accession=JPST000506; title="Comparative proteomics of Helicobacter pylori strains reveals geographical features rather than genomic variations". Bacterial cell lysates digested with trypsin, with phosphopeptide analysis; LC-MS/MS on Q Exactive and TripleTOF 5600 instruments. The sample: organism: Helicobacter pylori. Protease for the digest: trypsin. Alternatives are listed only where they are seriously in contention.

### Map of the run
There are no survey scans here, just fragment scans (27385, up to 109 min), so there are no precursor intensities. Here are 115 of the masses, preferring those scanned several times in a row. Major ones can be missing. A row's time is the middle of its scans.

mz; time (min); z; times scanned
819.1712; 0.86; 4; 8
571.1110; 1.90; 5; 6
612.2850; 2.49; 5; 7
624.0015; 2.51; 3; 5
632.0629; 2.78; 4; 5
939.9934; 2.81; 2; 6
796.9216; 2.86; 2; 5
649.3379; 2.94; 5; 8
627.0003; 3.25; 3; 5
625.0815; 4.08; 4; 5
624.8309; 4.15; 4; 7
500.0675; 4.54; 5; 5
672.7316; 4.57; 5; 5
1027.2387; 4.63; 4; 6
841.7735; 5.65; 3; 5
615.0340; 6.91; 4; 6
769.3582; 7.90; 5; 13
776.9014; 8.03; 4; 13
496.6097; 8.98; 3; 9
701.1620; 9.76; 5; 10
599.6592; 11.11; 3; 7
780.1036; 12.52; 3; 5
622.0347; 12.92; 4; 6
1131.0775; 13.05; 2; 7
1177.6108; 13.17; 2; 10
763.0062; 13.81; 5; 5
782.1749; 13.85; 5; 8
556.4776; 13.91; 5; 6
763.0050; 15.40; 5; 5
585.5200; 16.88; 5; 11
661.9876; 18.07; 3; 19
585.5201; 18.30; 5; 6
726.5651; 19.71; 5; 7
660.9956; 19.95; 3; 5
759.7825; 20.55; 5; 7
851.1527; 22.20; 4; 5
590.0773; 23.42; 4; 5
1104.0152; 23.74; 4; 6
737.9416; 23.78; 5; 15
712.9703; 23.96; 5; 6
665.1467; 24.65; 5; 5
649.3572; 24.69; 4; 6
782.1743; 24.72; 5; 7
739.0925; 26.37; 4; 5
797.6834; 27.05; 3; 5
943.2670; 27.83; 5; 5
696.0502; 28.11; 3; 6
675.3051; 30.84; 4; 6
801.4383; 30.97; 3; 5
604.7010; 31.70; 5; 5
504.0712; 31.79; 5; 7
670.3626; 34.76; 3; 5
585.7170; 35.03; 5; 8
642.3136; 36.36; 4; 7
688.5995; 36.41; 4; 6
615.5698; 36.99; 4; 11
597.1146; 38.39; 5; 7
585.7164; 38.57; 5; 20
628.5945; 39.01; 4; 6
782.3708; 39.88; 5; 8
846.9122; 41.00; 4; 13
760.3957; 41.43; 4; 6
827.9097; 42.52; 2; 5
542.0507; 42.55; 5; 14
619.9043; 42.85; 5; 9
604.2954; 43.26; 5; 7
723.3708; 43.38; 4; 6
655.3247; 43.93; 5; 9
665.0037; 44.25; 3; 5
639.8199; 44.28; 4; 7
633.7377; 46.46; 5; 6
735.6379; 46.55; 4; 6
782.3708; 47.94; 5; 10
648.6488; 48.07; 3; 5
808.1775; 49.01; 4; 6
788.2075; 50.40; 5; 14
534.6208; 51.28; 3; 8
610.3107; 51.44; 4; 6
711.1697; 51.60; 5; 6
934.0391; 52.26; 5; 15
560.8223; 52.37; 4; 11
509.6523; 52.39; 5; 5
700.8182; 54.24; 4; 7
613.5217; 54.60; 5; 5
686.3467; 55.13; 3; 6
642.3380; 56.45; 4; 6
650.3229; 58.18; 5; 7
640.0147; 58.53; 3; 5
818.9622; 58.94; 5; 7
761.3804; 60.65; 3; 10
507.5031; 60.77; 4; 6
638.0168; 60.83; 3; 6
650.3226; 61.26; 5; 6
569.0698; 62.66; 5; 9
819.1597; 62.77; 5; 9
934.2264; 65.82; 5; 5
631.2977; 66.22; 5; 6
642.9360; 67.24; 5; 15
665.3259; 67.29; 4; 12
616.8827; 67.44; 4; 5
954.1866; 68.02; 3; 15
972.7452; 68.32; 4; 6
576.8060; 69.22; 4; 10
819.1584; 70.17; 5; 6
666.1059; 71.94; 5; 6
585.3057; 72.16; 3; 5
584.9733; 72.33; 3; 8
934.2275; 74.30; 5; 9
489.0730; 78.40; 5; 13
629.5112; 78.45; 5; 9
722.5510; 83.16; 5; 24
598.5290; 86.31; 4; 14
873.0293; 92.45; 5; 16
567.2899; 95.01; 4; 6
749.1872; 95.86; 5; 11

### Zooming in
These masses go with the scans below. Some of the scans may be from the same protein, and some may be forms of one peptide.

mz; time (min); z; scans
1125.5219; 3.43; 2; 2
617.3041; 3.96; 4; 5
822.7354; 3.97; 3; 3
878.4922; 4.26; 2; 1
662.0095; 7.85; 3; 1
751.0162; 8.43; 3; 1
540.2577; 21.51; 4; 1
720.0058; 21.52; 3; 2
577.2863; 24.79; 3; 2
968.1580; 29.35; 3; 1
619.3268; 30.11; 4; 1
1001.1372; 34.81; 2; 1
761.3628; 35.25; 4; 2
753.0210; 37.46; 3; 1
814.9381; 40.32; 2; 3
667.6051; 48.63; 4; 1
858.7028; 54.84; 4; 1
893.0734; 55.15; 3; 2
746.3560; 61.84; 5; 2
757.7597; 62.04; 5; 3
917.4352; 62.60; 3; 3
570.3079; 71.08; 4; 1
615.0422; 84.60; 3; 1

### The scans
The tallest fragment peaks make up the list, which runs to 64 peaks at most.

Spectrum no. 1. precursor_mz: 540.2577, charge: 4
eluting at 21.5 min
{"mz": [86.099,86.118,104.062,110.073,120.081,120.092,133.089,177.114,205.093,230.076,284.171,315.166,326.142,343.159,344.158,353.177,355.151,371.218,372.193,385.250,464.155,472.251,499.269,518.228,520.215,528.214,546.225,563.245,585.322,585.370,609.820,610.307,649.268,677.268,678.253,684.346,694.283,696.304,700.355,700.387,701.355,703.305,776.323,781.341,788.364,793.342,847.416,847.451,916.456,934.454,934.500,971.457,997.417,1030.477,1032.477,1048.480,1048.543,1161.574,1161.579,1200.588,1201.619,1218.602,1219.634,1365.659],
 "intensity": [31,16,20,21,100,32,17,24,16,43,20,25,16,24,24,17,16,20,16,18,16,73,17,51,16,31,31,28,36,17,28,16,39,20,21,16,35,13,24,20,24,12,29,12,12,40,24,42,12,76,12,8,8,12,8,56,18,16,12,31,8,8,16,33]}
Suggested sequence: NN(+0.98)LYGMVFGLNSFDITSHK
Chance of being right: 0.85
Alternative assignments: N(+0.98)NLYGMVFGLNSFDITSHK (confidence 0.15)
Labelled peaks (top candidate): immonium L/I at 86.099, immonium H at 110.073, immonium F at 120.081, b2 at 230.076, y2 at 284.171, a3 at 315.166, int. TSH at 326.142, b3 at 343.159, y4 at 472.251, b5-17 at 546.225, b5 at 563.245, y5 at 585.322, b6-17 at 677.268, b6 at 694.283, y6 at 700.355, b7-17 at 776.323, b7 at 793.342, y7 at 847.416, y8-18 at 916.456, y8 at 934.454, y9-18 at 1030.477, y9 at 1048.480, y10 at 1161.579, y11-18 at 1200.588, y11 at 1218.602, y12 at 1365.659

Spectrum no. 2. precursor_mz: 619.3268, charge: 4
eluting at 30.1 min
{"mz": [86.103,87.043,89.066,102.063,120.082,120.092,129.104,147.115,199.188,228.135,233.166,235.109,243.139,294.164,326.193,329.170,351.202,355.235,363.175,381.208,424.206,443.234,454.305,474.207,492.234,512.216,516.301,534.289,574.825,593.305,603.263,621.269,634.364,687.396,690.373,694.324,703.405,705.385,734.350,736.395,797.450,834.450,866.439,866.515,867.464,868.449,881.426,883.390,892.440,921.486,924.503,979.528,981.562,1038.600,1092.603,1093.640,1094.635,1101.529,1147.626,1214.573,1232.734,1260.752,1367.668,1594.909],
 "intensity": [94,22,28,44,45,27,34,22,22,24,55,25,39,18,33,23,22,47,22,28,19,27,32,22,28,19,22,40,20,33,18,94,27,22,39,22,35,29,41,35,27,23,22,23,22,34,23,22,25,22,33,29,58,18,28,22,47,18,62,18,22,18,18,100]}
Suggested sequence: ILQVIKEDAHLLYGFLEESEK
Chance of being right: 0.99
Labelled peaks: immonium F at 120.082, y1-18 at 129.104, y1 at 147.115, b3 at 355.235, b4 at 454.305, y4 at 492.234, y5-18 at 603.263, y5 at 621.269, y6 at 734.350, b14^2+ at 797.450, y7 at 881.426, y9 at 1101.529, b10 at 1147.626, y10 at 1214.573, a11 at 1232.734, b11 at 1260.752

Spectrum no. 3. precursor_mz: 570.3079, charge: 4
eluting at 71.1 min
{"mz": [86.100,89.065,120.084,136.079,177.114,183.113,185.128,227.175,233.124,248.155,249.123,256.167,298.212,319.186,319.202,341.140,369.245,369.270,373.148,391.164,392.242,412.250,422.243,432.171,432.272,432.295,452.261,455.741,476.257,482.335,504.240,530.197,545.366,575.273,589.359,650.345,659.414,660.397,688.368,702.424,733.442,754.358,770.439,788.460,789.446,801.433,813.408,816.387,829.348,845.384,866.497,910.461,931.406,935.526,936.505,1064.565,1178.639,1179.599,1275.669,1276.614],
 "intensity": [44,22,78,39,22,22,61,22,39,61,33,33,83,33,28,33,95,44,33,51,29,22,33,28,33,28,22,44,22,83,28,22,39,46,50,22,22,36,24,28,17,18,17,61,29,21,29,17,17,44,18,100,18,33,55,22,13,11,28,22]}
Suggested sequence: IALAILSSFSPNEFENIIATK
Chance of being right: 0.99
Labelled peaks: immonium F at 120.084, b2 at 185.128, int. ALA at 256.167, b3 at 298.212, y3 at 319.202, b4 at 369.245, int. NEF at 391.164, b5 at 482.335, y5 at 545.366, y6 at 659.414, y7-18 at 770.439, y7 at 788.460, y8 at 935.526, y9 at 1064.565, y11 at 1275.669

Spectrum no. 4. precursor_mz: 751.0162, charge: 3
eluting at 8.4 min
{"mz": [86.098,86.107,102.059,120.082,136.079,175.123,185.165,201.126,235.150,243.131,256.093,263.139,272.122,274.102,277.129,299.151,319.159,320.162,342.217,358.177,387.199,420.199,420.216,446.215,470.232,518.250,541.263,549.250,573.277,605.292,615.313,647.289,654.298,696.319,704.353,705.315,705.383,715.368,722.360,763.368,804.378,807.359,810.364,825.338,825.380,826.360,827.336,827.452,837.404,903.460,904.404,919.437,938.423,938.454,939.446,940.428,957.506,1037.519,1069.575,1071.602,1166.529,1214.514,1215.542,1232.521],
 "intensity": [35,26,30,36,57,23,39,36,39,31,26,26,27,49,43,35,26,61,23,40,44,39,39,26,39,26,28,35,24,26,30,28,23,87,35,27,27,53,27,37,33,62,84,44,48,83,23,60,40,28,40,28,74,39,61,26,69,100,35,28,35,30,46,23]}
Suggested sequence: VYGLN(+0.98)GVMSYEVLEFETGDK
Chance of being right: 0.95
Labelled peaks: immonium L/I at 86.098, immonium F at 120.082, int. TGD-18 at 256.093, b2 at 263.139, int. N(+0.98)GV at 272.122, int. TGD at 274.102, y3 at 319.159, b3 at 320.162, y4 at 420.216, y5 at 549.250, b6 at 605.292, y6 at 696.319, b7 at 704.353, y7-18 at 807.359, y8 at 938.454, y9 at 1037.519

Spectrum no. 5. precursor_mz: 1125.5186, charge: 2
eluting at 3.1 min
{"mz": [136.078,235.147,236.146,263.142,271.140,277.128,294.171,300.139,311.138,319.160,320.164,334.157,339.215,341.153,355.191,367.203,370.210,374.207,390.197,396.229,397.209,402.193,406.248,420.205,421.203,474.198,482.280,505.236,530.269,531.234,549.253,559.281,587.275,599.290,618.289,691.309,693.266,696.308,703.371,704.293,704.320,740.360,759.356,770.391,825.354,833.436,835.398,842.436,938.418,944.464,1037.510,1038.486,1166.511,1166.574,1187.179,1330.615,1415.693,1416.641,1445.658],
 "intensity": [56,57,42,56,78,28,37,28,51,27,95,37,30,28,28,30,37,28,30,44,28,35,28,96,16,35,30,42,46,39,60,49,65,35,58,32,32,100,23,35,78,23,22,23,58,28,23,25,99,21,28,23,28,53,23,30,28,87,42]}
Relative to scan 4, the neutral mass is about 1.00 Da lighter. Recurring here: that scan's b2, b3, y3, y4, y5, y6 and y9.
Suggested sequence: VYGLNGVMSYEVLEFETGDK
Chance of being right: 0.99
Labelled peaks: immonium Y at 136.078, a2 at 235.147, b2 at 263.142, int. NGV at 271.140, y3 at 319.160, b3 at 320.164, int. LEF at 390.197, y4-18 at 402.193, y4 at 420.205, b5-17 at 530.269, y5-18 at 531.234, y5 at 549.253, b6-17 at 587.275, y6 at 696.308, b7 at 703.371, y7 at 825.354, y9 at 1037.510, y10 at 1166.574, y12 at 1416.641

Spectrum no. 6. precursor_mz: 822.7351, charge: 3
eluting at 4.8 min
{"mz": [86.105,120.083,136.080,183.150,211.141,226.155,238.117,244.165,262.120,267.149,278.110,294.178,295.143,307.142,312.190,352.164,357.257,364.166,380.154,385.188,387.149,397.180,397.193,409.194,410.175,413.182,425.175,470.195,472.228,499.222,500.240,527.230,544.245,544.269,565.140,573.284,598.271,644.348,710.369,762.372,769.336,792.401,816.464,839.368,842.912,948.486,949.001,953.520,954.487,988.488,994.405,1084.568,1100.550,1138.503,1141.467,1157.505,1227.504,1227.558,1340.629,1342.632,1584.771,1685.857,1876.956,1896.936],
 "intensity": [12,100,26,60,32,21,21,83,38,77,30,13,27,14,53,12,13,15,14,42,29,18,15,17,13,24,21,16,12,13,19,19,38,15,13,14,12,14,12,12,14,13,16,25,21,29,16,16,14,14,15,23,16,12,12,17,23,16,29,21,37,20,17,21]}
Suggested sequence: FFGGYPITPSSDIMHAMSVALPK
Chance of being right: 0.90
Labelled peaks: immonium F at 120.083, y2-18 at 226.155, y2 at 244.165, int. FGG at 262.120, a2 at 267.149, int. PIT-18 at 294.178, b2 at 295.143, int. PIT at 312.190, b3 at 352.164, y3 at 357.257, int. PSSD at 387.149, b4 at 409.194, y15^2+ at 792.401, y8 at 816.464, y16^2+ at 842.912, y9 at 953.520, y10 at 1084.568, y18-18 at 1876.956

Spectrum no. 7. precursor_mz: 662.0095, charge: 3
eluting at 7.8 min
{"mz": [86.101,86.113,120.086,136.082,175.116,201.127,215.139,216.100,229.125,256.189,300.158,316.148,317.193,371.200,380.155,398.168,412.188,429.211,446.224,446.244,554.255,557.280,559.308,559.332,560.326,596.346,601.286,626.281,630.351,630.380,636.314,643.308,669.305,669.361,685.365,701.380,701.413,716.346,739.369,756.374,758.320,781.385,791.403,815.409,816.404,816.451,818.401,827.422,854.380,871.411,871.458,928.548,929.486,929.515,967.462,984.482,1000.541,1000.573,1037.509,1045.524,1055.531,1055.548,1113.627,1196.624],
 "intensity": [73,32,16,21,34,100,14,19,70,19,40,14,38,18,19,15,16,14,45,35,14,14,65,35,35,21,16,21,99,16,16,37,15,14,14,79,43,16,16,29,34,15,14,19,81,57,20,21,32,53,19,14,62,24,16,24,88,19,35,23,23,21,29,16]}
Suggested sequence: DIADQTNLLALN(+0.98)AAIEAAR
Chance of being right: 0.99
Labelled peaks: y1 at 175.116, a2 at 201.127, y2-17 at 229.125, b3 at 300.158, y3 at 317.193, y4-17 at 429.211, y4 at 446.244, b6-18 at 626.281, y6 at 630.351, b7 at 758.320, b8-17 at 854.380, b8 at 871.411, y9 at 929.515, b9-17 at 967.462, b9 at 984.482, y10 at 1000.541, b10-18 at 1037.509, b10 at 1055.531, y11 at 1113.627

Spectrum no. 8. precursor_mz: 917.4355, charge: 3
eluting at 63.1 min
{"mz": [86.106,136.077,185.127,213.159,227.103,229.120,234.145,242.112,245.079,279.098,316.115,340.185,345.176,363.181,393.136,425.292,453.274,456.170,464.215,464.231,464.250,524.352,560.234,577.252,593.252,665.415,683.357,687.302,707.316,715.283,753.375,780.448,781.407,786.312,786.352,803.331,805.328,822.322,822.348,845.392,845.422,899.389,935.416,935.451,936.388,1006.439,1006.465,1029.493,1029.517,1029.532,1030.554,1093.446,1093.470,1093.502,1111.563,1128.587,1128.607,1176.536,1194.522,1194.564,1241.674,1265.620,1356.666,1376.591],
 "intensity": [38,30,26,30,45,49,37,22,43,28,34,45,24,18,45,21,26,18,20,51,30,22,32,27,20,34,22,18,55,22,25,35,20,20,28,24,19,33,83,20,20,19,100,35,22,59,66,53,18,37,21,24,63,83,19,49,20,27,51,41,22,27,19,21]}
Suggested sequence: ALYDNPEILVLDEATSALDNETESK
Chance of being right: 0.99
Labelled peaks: immonium Y at 136.077, b2 at 185.127, int. LV at 213.159, int. PE at 227.103, y2 at 234.145, int. YD at 279.098, int. PEI at 340.185, y3-18 at 345.176, y3 at 363.181, int. YDN at 393.136, int. DNPE at 456.170, y4 at 464.231, b5-17 at 560.234, b5 at 577.252, y6 at 707.316, y7-17 at 805.328, y7 at 822.348, y8 at 935.416, y9 at 1006.465, b9 at 1029.532, y10 at 1093.502, b10-17 at 1111.563, b10 at 1128.587, y11-18 at 1176.536, y11 at 1194.564, b11 at 1241.674, y13-18 at 1376.591

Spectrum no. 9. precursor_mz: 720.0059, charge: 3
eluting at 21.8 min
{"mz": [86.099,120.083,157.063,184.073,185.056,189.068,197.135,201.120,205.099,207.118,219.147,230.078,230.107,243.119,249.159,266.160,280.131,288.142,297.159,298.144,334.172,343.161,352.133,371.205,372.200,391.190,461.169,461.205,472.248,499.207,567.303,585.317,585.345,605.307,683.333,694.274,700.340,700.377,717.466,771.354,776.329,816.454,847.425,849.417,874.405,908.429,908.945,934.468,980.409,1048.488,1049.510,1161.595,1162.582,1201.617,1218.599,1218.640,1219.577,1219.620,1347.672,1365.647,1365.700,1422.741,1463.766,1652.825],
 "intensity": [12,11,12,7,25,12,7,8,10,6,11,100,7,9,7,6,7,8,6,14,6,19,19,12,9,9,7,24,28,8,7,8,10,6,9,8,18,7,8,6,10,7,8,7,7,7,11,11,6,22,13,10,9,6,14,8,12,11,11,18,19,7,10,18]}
Same neutral mass as scan 1, at another charge and at about the same time. Recurring here: scan 1's b3, b6, y4, y7, y8, y9, y10 and y11.
Suggested sequence: NN(+0.98)LYGMVFGLNSFDITSHK
Chance of being right: 0.85
Alternative assignments: N(+0.98)NLYGMVFGLNSFDITSHK (confidence 0.15)
Labelled peaks (top candidate): immonium L/I at 86.099, immonium F at 120.083, int. GM at 189.068, int. FG at 205.099, b2 at 230.078, y2-18 at 266.160, b3 at 343.161, int. YGM at 352.133, y3 at 371.205, y4 at 472.248, y5 at 585.345, y12^2+ at 683.333, b6 at 694.274, b7-17 at 776.329, y7 at 847.425, y16^2+ at 908.429, y8 at 934.468, b9-17 at 980.409, y9 at 1048.488, y10 at 1161.595, y11 at 1218.599, y12-18 at 1347.672, y12 at 1365.700, y15 at 1652.825

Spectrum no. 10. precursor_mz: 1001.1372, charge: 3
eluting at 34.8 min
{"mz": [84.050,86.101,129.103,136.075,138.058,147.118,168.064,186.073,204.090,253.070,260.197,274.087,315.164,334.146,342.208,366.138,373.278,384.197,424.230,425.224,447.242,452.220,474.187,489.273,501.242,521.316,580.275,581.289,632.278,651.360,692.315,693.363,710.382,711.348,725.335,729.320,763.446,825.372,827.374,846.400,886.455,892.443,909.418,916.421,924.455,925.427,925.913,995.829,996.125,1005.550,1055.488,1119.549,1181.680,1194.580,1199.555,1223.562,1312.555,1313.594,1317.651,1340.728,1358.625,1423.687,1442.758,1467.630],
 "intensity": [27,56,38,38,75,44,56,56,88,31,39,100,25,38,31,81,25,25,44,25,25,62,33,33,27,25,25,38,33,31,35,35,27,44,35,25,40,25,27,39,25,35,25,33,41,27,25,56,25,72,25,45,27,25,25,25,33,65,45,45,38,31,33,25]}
Suggested sequence: GVSAHQITTGEAC(+57.02)HLEASM(+15.99)IEGAFDLLK
Chance of being right: 0.90
Labelled peaks: a2 at 129.103, y2 at 260.197, b4 at 315.164, y3 at 373.278, a5 at 424.230, b5 at 452.220, b6 at 580.275, b7 at 693.363, y13-18^2+ at 711.348, b14^2+ at 725.335, y7 at 763.446, b16^2+ at 846.400, b18-18^2+ at 916.421, b18^2+ at 925.427, y9 at 1005.550, b20^2+ at 1055.488

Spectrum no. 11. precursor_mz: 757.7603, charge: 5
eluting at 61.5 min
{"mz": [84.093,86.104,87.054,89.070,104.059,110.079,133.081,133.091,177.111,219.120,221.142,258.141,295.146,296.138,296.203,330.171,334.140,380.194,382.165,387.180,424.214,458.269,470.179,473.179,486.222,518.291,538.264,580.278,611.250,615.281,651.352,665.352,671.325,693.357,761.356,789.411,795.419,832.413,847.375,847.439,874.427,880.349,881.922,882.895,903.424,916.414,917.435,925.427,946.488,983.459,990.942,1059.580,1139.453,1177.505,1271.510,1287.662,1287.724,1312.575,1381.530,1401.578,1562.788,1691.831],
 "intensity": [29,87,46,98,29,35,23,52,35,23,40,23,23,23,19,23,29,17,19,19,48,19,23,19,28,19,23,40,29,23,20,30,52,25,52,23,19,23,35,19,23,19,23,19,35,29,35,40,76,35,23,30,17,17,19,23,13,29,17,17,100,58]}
Suggested sequence: GVSAHQITTGEAC(+57.02)HLEASMIEGAFDLLK(+57.02)DEGALEK
Chance of being right: 0.35
Labelled peaks: y2-18 at 258.141, b6 at 580.278, b7 at 693.357, y7 at 761.356, b17^2+ at 881.922, b18-18^2+ at 916.414, b18^2+ at 925.427, y8 at 946.488, b19^2+ at 990.942, y9 at 1059.580, y11 at 1287.662, b13 at 1312.575, y14 at 1562.788, y15 at 1691.831

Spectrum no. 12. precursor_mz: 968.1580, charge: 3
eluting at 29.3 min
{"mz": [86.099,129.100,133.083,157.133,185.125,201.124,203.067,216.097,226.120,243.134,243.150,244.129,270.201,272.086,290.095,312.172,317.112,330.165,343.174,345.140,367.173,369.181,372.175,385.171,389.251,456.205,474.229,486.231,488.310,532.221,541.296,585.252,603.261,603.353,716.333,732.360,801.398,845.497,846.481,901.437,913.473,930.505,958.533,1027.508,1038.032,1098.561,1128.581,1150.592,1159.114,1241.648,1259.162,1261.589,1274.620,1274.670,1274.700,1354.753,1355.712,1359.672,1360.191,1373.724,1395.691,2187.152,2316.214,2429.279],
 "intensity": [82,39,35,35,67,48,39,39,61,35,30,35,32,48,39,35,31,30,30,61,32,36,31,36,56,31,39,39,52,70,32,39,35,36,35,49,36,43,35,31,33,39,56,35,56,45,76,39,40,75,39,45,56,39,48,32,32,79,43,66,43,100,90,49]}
Suggested sequence: IASDSLEISQEIDKVSNDILEDVNKK
Chance of being right: 0.90
Labelled peaks: immonium L/I at 86.099, a2 at 157.133, b2 at 185.125, int. SND at 317.112, int. SLE at 330.165, int. SQE at 345.140, b4-18 at 369.181, y3 at 389.251, b5-18 at 456.205, y4 at 488.310, y5 at 603.353, b7 at 716.333, b10-17 at 1027.508, b21^2+ at 1150.592, y11 at 1274.670, y12-18 at 1355.712, y24^2+ at 1359.672, y12 at 1373.724, y19 at 2187.152, y20 at 2316.214, y21 at 2429.279

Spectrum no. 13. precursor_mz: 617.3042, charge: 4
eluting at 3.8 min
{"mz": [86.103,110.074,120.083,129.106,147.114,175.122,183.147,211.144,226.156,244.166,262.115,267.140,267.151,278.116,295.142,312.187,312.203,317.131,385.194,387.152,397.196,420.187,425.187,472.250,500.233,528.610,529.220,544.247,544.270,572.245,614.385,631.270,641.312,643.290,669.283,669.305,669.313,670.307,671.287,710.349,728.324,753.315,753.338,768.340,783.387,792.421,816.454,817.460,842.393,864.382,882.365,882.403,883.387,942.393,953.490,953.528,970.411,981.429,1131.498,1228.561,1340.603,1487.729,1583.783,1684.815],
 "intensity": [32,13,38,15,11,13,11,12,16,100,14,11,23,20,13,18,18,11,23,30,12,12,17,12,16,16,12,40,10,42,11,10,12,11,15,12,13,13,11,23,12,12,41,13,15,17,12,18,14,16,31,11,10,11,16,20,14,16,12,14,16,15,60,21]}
The same neutral mass as scan 6, in a different charge state. Recurring here: that scan's b2, y2, y8 and y9.
Suggested sequence: FFGGYPITPSSDIMHAMSVALPK
Chance of being right: 0.90
Labelled peaks: immonium H at 110.074, immonium F at 120.083, y1 at 147.114, y2-18 at 226.156, y2 at 244.166, int. FGG at 262.115, a2 at 267.151, b2 at 295.142, int. PSSD at 387.152, int. PSSDI at 500.233, y15^3+ at 528.610, b5 at 572.245, y6 at 614.385, int. PSSDIM at 631.270, b6 at 669.305, y15-18^2+ at 783.387, y8 at 816.454, y9 at 953.528, y15 at 1583.783, y16 at 1684.815

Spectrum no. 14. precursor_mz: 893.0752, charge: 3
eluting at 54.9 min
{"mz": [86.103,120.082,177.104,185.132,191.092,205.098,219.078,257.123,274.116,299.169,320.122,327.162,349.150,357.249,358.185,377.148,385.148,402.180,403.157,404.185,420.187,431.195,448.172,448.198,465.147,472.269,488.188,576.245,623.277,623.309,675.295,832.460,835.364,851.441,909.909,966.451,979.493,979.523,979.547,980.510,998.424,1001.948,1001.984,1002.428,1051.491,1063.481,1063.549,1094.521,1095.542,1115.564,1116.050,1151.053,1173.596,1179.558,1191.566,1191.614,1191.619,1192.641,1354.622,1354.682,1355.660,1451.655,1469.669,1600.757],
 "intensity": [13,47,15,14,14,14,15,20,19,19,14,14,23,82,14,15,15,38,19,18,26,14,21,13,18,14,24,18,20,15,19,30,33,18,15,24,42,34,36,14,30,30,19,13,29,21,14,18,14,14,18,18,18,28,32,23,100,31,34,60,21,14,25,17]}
Suggested sequence: N(+0.98)GFGAQVALSMMDYPDFGFRDPLK
Chance of being right: 0.95
Labelled peaks: immonium F at 120.082, int. GAQ at 257.123, int. AQV at 299.169, b3 at 320.122, a4 at 349.150, y3 at 357.249, b4 at 377.148, int. SMMD at 465.147, y4 at 472.269, b6 at 576.245, y7 at 832.460, y15^2+ at 909.909, y16^2+ at 966.451, y8 at 979.547, y17^2+ at 1001.984, y18^2+ at 1051.491, y20^2+ at 1151.053, y10-18 at 1173.596, y21^2+ at 1179.558, y10 at 1191.614, y11 at 1354.682, y13 at 1600.757

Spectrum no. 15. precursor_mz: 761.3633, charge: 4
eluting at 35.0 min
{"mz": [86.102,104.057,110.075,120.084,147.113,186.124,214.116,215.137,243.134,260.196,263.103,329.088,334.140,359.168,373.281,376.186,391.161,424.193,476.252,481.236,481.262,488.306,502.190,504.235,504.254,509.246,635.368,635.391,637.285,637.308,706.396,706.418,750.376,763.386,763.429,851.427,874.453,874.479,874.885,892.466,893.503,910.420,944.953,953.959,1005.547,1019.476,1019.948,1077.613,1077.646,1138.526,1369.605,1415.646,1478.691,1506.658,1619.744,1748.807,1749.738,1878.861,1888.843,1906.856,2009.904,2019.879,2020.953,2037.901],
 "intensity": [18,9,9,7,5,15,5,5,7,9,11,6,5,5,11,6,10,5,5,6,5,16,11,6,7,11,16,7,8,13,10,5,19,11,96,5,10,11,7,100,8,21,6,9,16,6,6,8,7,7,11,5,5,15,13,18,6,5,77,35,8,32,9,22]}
Against scan 10, this peptide measures about 41.03 Da heavier. The peaks in common include that scan's y2, y3, y7 and y9.
Suggested sequence: (+57.02)-GVSAHQITTGEAC(+57.02)HLEASMIEGAFDLLK
Chance of being right: 0.75
Labelled peaks: y1 at 147.113, a2 at 186.124, b2 at 214.116, int. IT at 215.137, int. LE at 243.134, y2 at 260.196, int. FD at 263.103, y3 at 373.281, int. FDL at 376.186, int. GAFD at 391.161, int. SAHQ at 424.193, y4 at 488.306, b5 at 509.246, y5 at 635.368, b6 at 637.308, y6 at 706.418, b7 at 750.376, y7 at 763.429, b8 at 851.427, y8-18 at 874.479, b16^2+ at 874.885, y8 at 892.466, b17^2+ at 910.420, y9 at 1005.547, b19^2+ at 1019.476, b11 at 1138.526, b13 at 1369.605, b14 at 1506.658, b15 at 1619.744, b16 at 1748.807, a18 at 1878.861, b18-18 at 1888.843, b18 at 1906.856, a19 at 2009.904, b19-18 at 2019.879, b19 at 2037.901

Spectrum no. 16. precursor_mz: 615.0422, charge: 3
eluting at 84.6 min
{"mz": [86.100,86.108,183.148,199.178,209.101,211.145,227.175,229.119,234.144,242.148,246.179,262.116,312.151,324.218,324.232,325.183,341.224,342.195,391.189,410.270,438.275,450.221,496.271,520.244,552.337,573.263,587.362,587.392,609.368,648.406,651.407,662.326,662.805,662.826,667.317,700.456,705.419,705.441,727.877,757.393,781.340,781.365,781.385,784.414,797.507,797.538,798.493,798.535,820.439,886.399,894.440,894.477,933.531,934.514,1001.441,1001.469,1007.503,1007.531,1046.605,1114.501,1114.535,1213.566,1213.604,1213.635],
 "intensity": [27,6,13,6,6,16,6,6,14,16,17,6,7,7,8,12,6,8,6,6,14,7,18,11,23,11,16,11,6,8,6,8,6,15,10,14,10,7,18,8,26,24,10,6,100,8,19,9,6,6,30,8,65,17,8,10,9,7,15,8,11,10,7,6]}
Suggested sequence: IPNLPIGLDIPILLDVK
Chance of being right: 0.99
Labelled peaks: a2 at 183.148, b2 at 211.145, y2 at 246.179, b3 at 325.183, a4 at 410.270, b4 at 438.275, int. PIGLD at 496.271, int. PILLD at 552.337, y5 at 587.362, precursor-17^3+ at 609.368, b6 at 648.406, int. PILLDV at 651.407, y6 at 700.456, b7 at 705.419, y7 at 797.507, b9 at 933.531, b10 at 1046.605

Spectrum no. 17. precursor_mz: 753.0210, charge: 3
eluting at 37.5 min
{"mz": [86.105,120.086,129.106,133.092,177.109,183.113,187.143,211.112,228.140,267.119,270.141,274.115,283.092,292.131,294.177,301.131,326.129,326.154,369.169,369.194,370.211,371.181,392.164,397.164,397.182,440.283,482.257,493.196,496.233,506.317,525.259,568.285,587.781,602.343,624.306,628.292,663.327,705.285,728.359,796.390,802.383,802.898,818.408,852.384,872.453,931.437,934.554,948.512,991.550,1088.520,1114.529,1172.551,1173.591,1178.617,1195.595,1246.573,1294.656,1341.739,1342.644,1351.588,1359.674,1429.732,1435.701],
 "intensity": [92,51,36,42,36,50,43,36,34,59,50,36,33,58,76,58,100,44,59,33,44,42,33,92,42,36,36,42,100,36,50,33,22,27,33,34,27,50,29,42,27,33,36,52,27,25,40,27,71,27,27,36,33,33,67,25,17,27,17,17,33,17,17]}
Suggested sequence: (-17.03)-QVDAVMSNSFGFGGTNGVVIFK
Chance of being right: 0.90
Labelled peaks: a2 at 183.113, b2 at 211.112, y2 at 294.177, b3 at 326.129, a4 at 369.169, b4 at 397.164, b5 at 496.233, y13-17^2+ at 663.327, y9 at 934.554, y10 at 991.550, y12-17 at 1178.617, y14 at 1429.732

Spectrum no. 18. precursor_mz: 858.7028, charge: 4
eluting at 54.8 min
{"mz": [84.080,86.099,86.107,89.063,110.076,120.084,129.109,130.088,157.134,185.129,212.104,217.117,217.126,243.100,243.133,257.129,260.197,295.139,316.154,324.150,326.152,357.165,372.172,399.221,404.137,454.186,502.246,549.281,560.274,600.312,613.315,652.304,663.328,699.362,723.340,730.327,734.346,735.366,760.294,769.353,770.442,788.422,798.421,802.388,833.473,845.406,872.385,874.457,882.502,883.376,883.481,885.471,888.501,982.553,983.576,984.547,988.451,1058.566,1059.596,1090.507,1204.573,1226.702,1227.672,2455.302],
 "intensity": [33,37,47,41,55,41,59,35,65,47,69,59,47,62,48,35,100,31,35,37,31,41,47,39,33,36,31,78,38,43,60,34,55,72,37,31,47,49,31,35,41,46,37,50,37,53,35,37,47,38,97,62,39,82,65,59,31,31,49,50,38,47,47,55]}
Suggested sequence: AIVSNRLEVVSSTLSHFFKLLNNQANSSDIK
Chance of being right: 0.60
Labelled peaks: immonium K-17 at 84.080, immonium L/I at 86.099, y1-17 at 130.088, a2 at 157.134, b2 at 185.129, y2 at 260.197, int. NSSD at 404.137, y5 at 549.281, y6 at 663.328, y8-17 at 845.406, b8 at 883.481, b9 at 982.553, b19^2+ at 1058.566, y10 at 1090.507

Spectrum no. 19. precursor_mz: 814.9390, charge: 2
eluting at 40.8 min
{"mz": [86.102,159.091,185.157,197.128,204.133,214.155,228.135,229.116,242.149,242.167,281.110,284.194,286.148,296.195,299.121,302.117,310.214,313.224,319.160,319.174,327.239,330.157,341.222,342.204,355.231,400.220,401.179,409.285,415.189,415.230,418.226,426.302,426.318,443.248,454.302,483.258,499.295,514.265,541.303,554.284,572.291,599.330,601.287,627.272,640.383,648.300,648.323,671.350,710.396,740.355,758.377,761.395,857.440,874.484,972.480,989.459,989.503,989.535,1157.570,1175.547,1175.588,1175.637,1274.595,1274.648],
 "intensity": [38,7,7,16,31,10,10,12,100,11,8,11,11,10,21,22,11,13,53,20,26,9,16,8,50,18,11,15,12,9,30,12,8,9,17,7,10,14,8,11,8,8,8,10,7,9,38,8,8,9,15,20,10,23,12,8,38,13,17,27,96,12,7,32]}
Suggested sequence: AGILVWDLITEVN(+0.98)GK
Chance of being right: 0.99
Labelled peaks: immonium W at 159.091, y2 at 204.133, a3 at 214.155, int. DL at 229.116, b3 at 242.149, int. GIL at 284.194, y3 at 319.160, a4 at 327.239, b4 at 355.231, y4-18 at 400.220, int. VWD at 401.179, y4 at 418.226, a5 at 426.302, int. DLIT at 443.248, b5 at 454.302, int. LVWD at 514.265, b6 at 640.383, y6 at 648.323, y7 at 761.395, y8 at 874.484, y9-17 at 972.480, y9 at 989.503, y10-18 at 1157.570, y10 at 1175.588, y11 at 1274.648

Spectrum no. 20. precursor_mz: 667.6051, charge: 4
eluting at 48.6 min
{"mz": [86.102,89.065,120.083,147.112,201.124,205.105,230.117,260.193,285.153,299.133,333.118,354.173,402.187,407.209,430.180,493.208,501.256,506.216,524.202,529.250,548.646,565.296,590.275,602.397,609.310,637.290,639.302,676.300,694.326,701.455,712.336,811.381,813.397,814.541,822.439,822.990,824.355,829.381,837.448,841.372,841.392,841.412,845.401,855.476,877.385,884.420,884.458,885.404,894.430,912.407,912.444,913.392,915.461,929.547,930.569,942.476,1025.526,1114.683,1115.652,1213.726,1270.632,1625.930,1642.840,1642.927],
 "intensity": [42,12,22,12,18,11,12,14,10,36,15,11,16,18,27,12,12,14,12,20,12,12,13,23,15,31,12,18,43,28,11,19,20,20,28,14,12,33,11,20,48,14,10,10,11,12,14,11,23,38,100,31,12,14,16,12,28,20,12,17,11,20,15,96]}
Suggested sequence: TGGNHGIGFAIPSNMVK(+57.02)DIVTQLIK
Chance of being right: 0.25
Alternative assignments: TGGNHGIGFAIPSNMVKD(+57.02)IVTQLIK (confidence 0.15)
Labelled peaks (top candidate): immonium F at 120.083, y1 at 147.112, y2 at 260.193, int. PSN at 299.133, b6-18 at 506.216, y5 at 602.397, b8 at 694.326, y6 at 701.455, a9 at 813.397, y7 at 814.541, b9-17 at 824.355, b9 at 841.392, b10-18 at 894.430, b10 at 912.444, b11 at 1025.526, y9 at 1114.683, y14 at 1642.927

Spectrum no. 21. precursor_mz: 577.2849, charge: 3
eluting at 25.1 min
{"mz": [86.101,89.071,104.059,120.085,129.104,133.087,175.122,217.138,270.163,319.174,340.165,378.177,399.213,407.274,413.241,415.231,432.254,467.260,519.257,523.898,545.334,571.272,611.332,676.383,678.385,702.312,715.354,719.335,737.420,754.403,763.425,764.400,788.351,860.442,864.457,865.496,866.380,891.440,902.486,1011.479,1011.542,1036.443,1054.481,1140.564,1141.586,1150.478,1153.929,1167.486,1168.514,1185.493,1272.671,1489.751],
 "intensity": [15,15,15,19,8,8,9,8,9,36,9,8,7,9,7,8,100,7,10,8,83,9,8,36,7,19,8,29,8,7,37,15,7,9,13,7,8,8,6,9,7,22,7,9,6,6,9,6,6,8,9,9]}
Suggested sequence: FGSNLAEFTSMLIGSR
Chance of being right: 0.99
Labelled peaks: y1 at 175.122, y3 at 319.174, y4-17 at 415.231, y4 at 432.254, b5 at 519.257, y5 at 545.334, y6 at 676.383, b7-17 at 702.312, b7 at 719.335, y7 at 763.425, y8 at 864.457, y9 at 1011.542, b10 at 1054.481, y10 at 1140.564, b11-17 at 1168.514

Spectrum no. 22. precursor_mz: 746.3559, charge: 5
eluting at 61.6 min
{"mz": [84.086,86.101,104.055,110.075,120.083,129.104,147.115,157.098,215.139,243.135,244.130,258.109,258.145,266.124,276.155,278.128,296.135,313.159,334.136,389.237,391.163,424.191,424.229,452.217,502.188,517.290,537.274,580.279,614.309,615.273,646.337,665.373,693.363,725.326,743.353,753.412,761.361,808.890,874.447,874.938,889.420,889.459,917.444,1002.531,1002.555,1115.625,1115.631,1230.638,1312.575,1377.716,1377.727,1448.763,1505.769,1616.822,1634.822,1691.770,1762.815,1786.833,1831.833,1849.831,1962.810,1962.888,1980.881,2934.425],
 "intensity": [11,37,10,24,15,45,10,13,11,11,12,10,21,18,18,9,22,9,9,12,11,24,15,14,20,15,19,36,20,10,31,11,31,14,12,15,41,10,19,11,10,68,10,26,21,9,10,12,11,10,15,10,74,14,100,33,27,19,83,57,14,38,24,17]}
Relative to scan 10, the neutral mass is about 726.35 Da heavier. Recurring here: scan 10's b5, b6, b7 and b14^2+.
Suggested sequence: GVSAHQITTGEAC(+57.02)HLEASMIEGAFDLLKDEGALEK
Chance of being right: 0.99
Labelled peaks: immonium M at 104.055, immonium F at 120.083, a2 at 129.104, y1 at 147.115, b2 at 157.098, int. IT at 215.139, int. LE at 243.135, b3 at 244.130, int. GEA at 258.109, y2-18 at 258.145, int. HQ at 266.124, y2 at 276.155, int. SAH at 296.135, int. AFD at 334.136, y3 at 389.237, int. SAHQ at 424.191, a5 at 424.229, b5 at 452.217, y5 at 517.290, b6 at 580.279, y6 at 646.337, a7 at 665.373, b7 at 693.363, b14^2+ at 725.326, y7-18 at 743.353, y7 at 761.361, y16^2+ at 874.447, y8 at 889.459, y9 at 1002.555, y10 at 1115.631, y11 at 1230.638, b13 at 1312.575, y12 at 1377.727, y13 at 1448.763, y14 at 1505.769, y15-18 at 1616.822, y15 at 1634.822, b16 at 1691.770, b17 at 1762.815, b18-18 at 1831.833, b18 at 1849.831, b19-18 at 1962.888, b19 at 1980.881, y27 at 2934.425

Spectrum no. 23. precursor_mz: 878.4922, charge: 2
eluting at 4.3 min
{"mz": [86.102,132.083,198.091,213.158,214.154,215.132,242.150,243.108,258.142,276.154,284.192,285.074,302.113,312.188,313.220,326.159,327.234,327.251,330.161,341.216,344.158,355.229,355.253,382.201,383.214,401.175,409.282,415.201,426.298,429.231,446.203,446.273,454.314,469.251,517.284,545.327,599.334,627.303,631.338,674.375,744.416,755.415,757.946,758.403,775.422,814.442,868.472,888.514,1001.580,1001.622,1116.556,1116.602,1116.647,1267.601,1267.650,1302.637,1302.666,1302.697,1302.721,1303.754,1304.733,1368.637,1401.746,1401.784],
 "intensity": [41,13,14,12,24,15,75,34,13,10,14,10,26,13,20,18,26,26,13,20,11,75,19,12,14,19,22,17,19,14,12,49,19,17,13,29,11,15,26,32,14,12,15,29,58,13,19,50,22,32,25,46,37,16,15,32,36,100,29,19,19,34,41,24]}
Relative to scan 19, this peptide measures about 127.11 Da heavier. Recurring here: scan 19's b3 and b4. Moved by the same mass: scan 19's y3 to 446.273 (y4 here), y6 to 775.422 (y7 here), y7 to 888.514 (y8 here), y8 to 1001.580 (y9 here), y10 to 1302.697 (y11 here).
Suggested sequence: AGILVWDLITEVNGKK
Chance of being right: 0.99
Labelled peaks: a3 at 214.154, b3 at 242.150, b4 at 355.229, y4 at 446.273, y6 at 674.375, b7 at 755.415, y13^2+ at 757.946, y7-17 at 758.403, y7 at 775.422, y8 at 888.514, y9 at 1001.580, y10 at 1116.647, y11 at 1302.697, y12 at 1401.784

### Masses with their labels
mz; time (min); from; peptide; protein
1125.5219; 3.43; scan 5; VYGLNGVMSYEVLEFETGDK; atpA
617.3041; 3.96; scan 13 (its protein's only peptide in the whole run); FFGGYPITPSSDIMHAMSVALPK; 2-oxoglutarate synthase subunit alpha (A0A0K9MSJ2) (rests on one peptide)
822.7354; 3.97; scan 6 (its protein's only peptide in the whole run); FFGGYPITPSSDIMHAMSVALPK; 2-oxoglutarate synthase subunit alpha (A0A0K9MSJ2) (rests on one peptide)
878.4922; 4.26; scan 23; AGILVWDLITEVNGKK; htrA
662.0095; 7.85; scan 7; DIADQTNLLALN(+0.98)AAIEAAR; Methyl-accepting chemotaxis protein (A0AB74KM24)
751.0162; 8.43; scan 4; VYGLN(+0.98)GVMSYEVLEFETGDK; atpA
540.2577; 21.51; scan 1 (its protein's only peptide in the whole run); NN(+0.98)LYGMVFGLNSFDITSHK (site uncertain); a variant or close relative of Hemolysin (A0A1Q2RUL0) (rests on one peptide)
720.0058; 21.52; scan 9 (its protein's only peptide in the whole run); NN(+0.98)LYGMVFGLNSFDITSHK (site uncertain); a variant or close relative of Hemolysin (A0A1Q2RUL0) (rests on one peptide)
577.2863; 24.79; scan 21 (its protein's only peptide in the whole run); FGSNLAEFTSMLIGSR; beta-lactamase (A0ABD6HTE3) (rests on one peptide)
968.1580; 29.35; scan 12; IASDSLEISQEIDKVSNDILEDVNKK; Methyl-accepting chemotaxis protein (A0AB74KM24)
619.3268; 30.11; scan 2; ILQVIKEDAHLLYGFLEESEK; ruvA
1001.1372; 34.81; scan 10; GVSAHQITTGEAC(+57.02)HLEASM(+15.99)IEGAFDLLK; hypB
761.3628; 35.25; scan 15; (+57.02)-GVSAHQITTGEAC(+57.02)HLEASMIEGAFDLLK (uncertain); hypB, if the peptide is right
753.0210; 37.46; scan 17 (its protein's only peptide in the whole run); (-17.03)-QVDAVMSNSFGFGGTNGVVIFK; 3-oxoacyl-[acyl-carrier-protein] synthase 2 (A0AB37UZL3) (rests on one peptide)
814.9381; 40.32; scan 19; AGILVWDLITEVN(+0.98)GK; htrA
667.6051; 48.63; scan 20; TGGNHGIGFAIPSNMVK(+57.02)DIVTQLIK (only a guess); htrA, if the peptide is right
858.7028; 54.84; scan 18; AIVSNRLEVVSSTLSHFFKLLNNQANSSDIK (uncertain); a variant or close relative of Methyl-accepting chemotaxis protein (A0AB74KM24), if the peptide is right
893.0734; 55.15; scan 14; N(+0.98)GFGAQVALSMMDYPDFGFRDPLK; fliW1
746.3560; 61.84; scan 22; GVSAHQITTGEAC(+57.02)HLEASMIEGAFDLLKDEGALEK; hypB
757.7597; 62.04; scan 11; GVSAHQITTGEAC(+57.02)HLEASMIEGAFDLLK(+57.02)DEGALEK (only a guess); hypB, if the peptide is right
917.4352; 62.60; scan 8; ALYDNPEILVLDEATSALDNETESK; ABC transporter ATP-binding protein (A0AB37UYU9)
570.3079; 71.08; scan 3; IALAILSSFSPNEFENIIATK; ruvA
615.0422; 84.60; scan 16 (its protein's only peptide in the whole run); IPNLPIGLDIPILLDVK; flgL (rests on one peptide)

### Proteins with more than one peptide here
- Scans 2 and 3: 2 peptides of Holliday junction branch migration complex subunit RuvA (ruvA, Q9ZKW9). These scans cover residues 48-68 and 84-104 of its 183 residues.
- Scans 7 and 12: 2 peptides of Methyl-accepting chemotaxis protein (EGM89_02110, A0AB74KM24). These scans cover residues 556-574 and 648-673 of its 675 residues. Scan 18 may belong here too.
- Scans 10 and 22: 2 peptides of Hydrogenase/urease maturation factor HypB (hypB, Q9ZKU8). These scans cover residues 94-128 of its 242 residues. Scans 11 and 15 may belong here too.
- Scans 19 and 23: 2 peptides of HtrA (htrA, A0A5P6A8B5). These scans cover residues 312-327 of its 476 residues. Scan 20 may belong here too.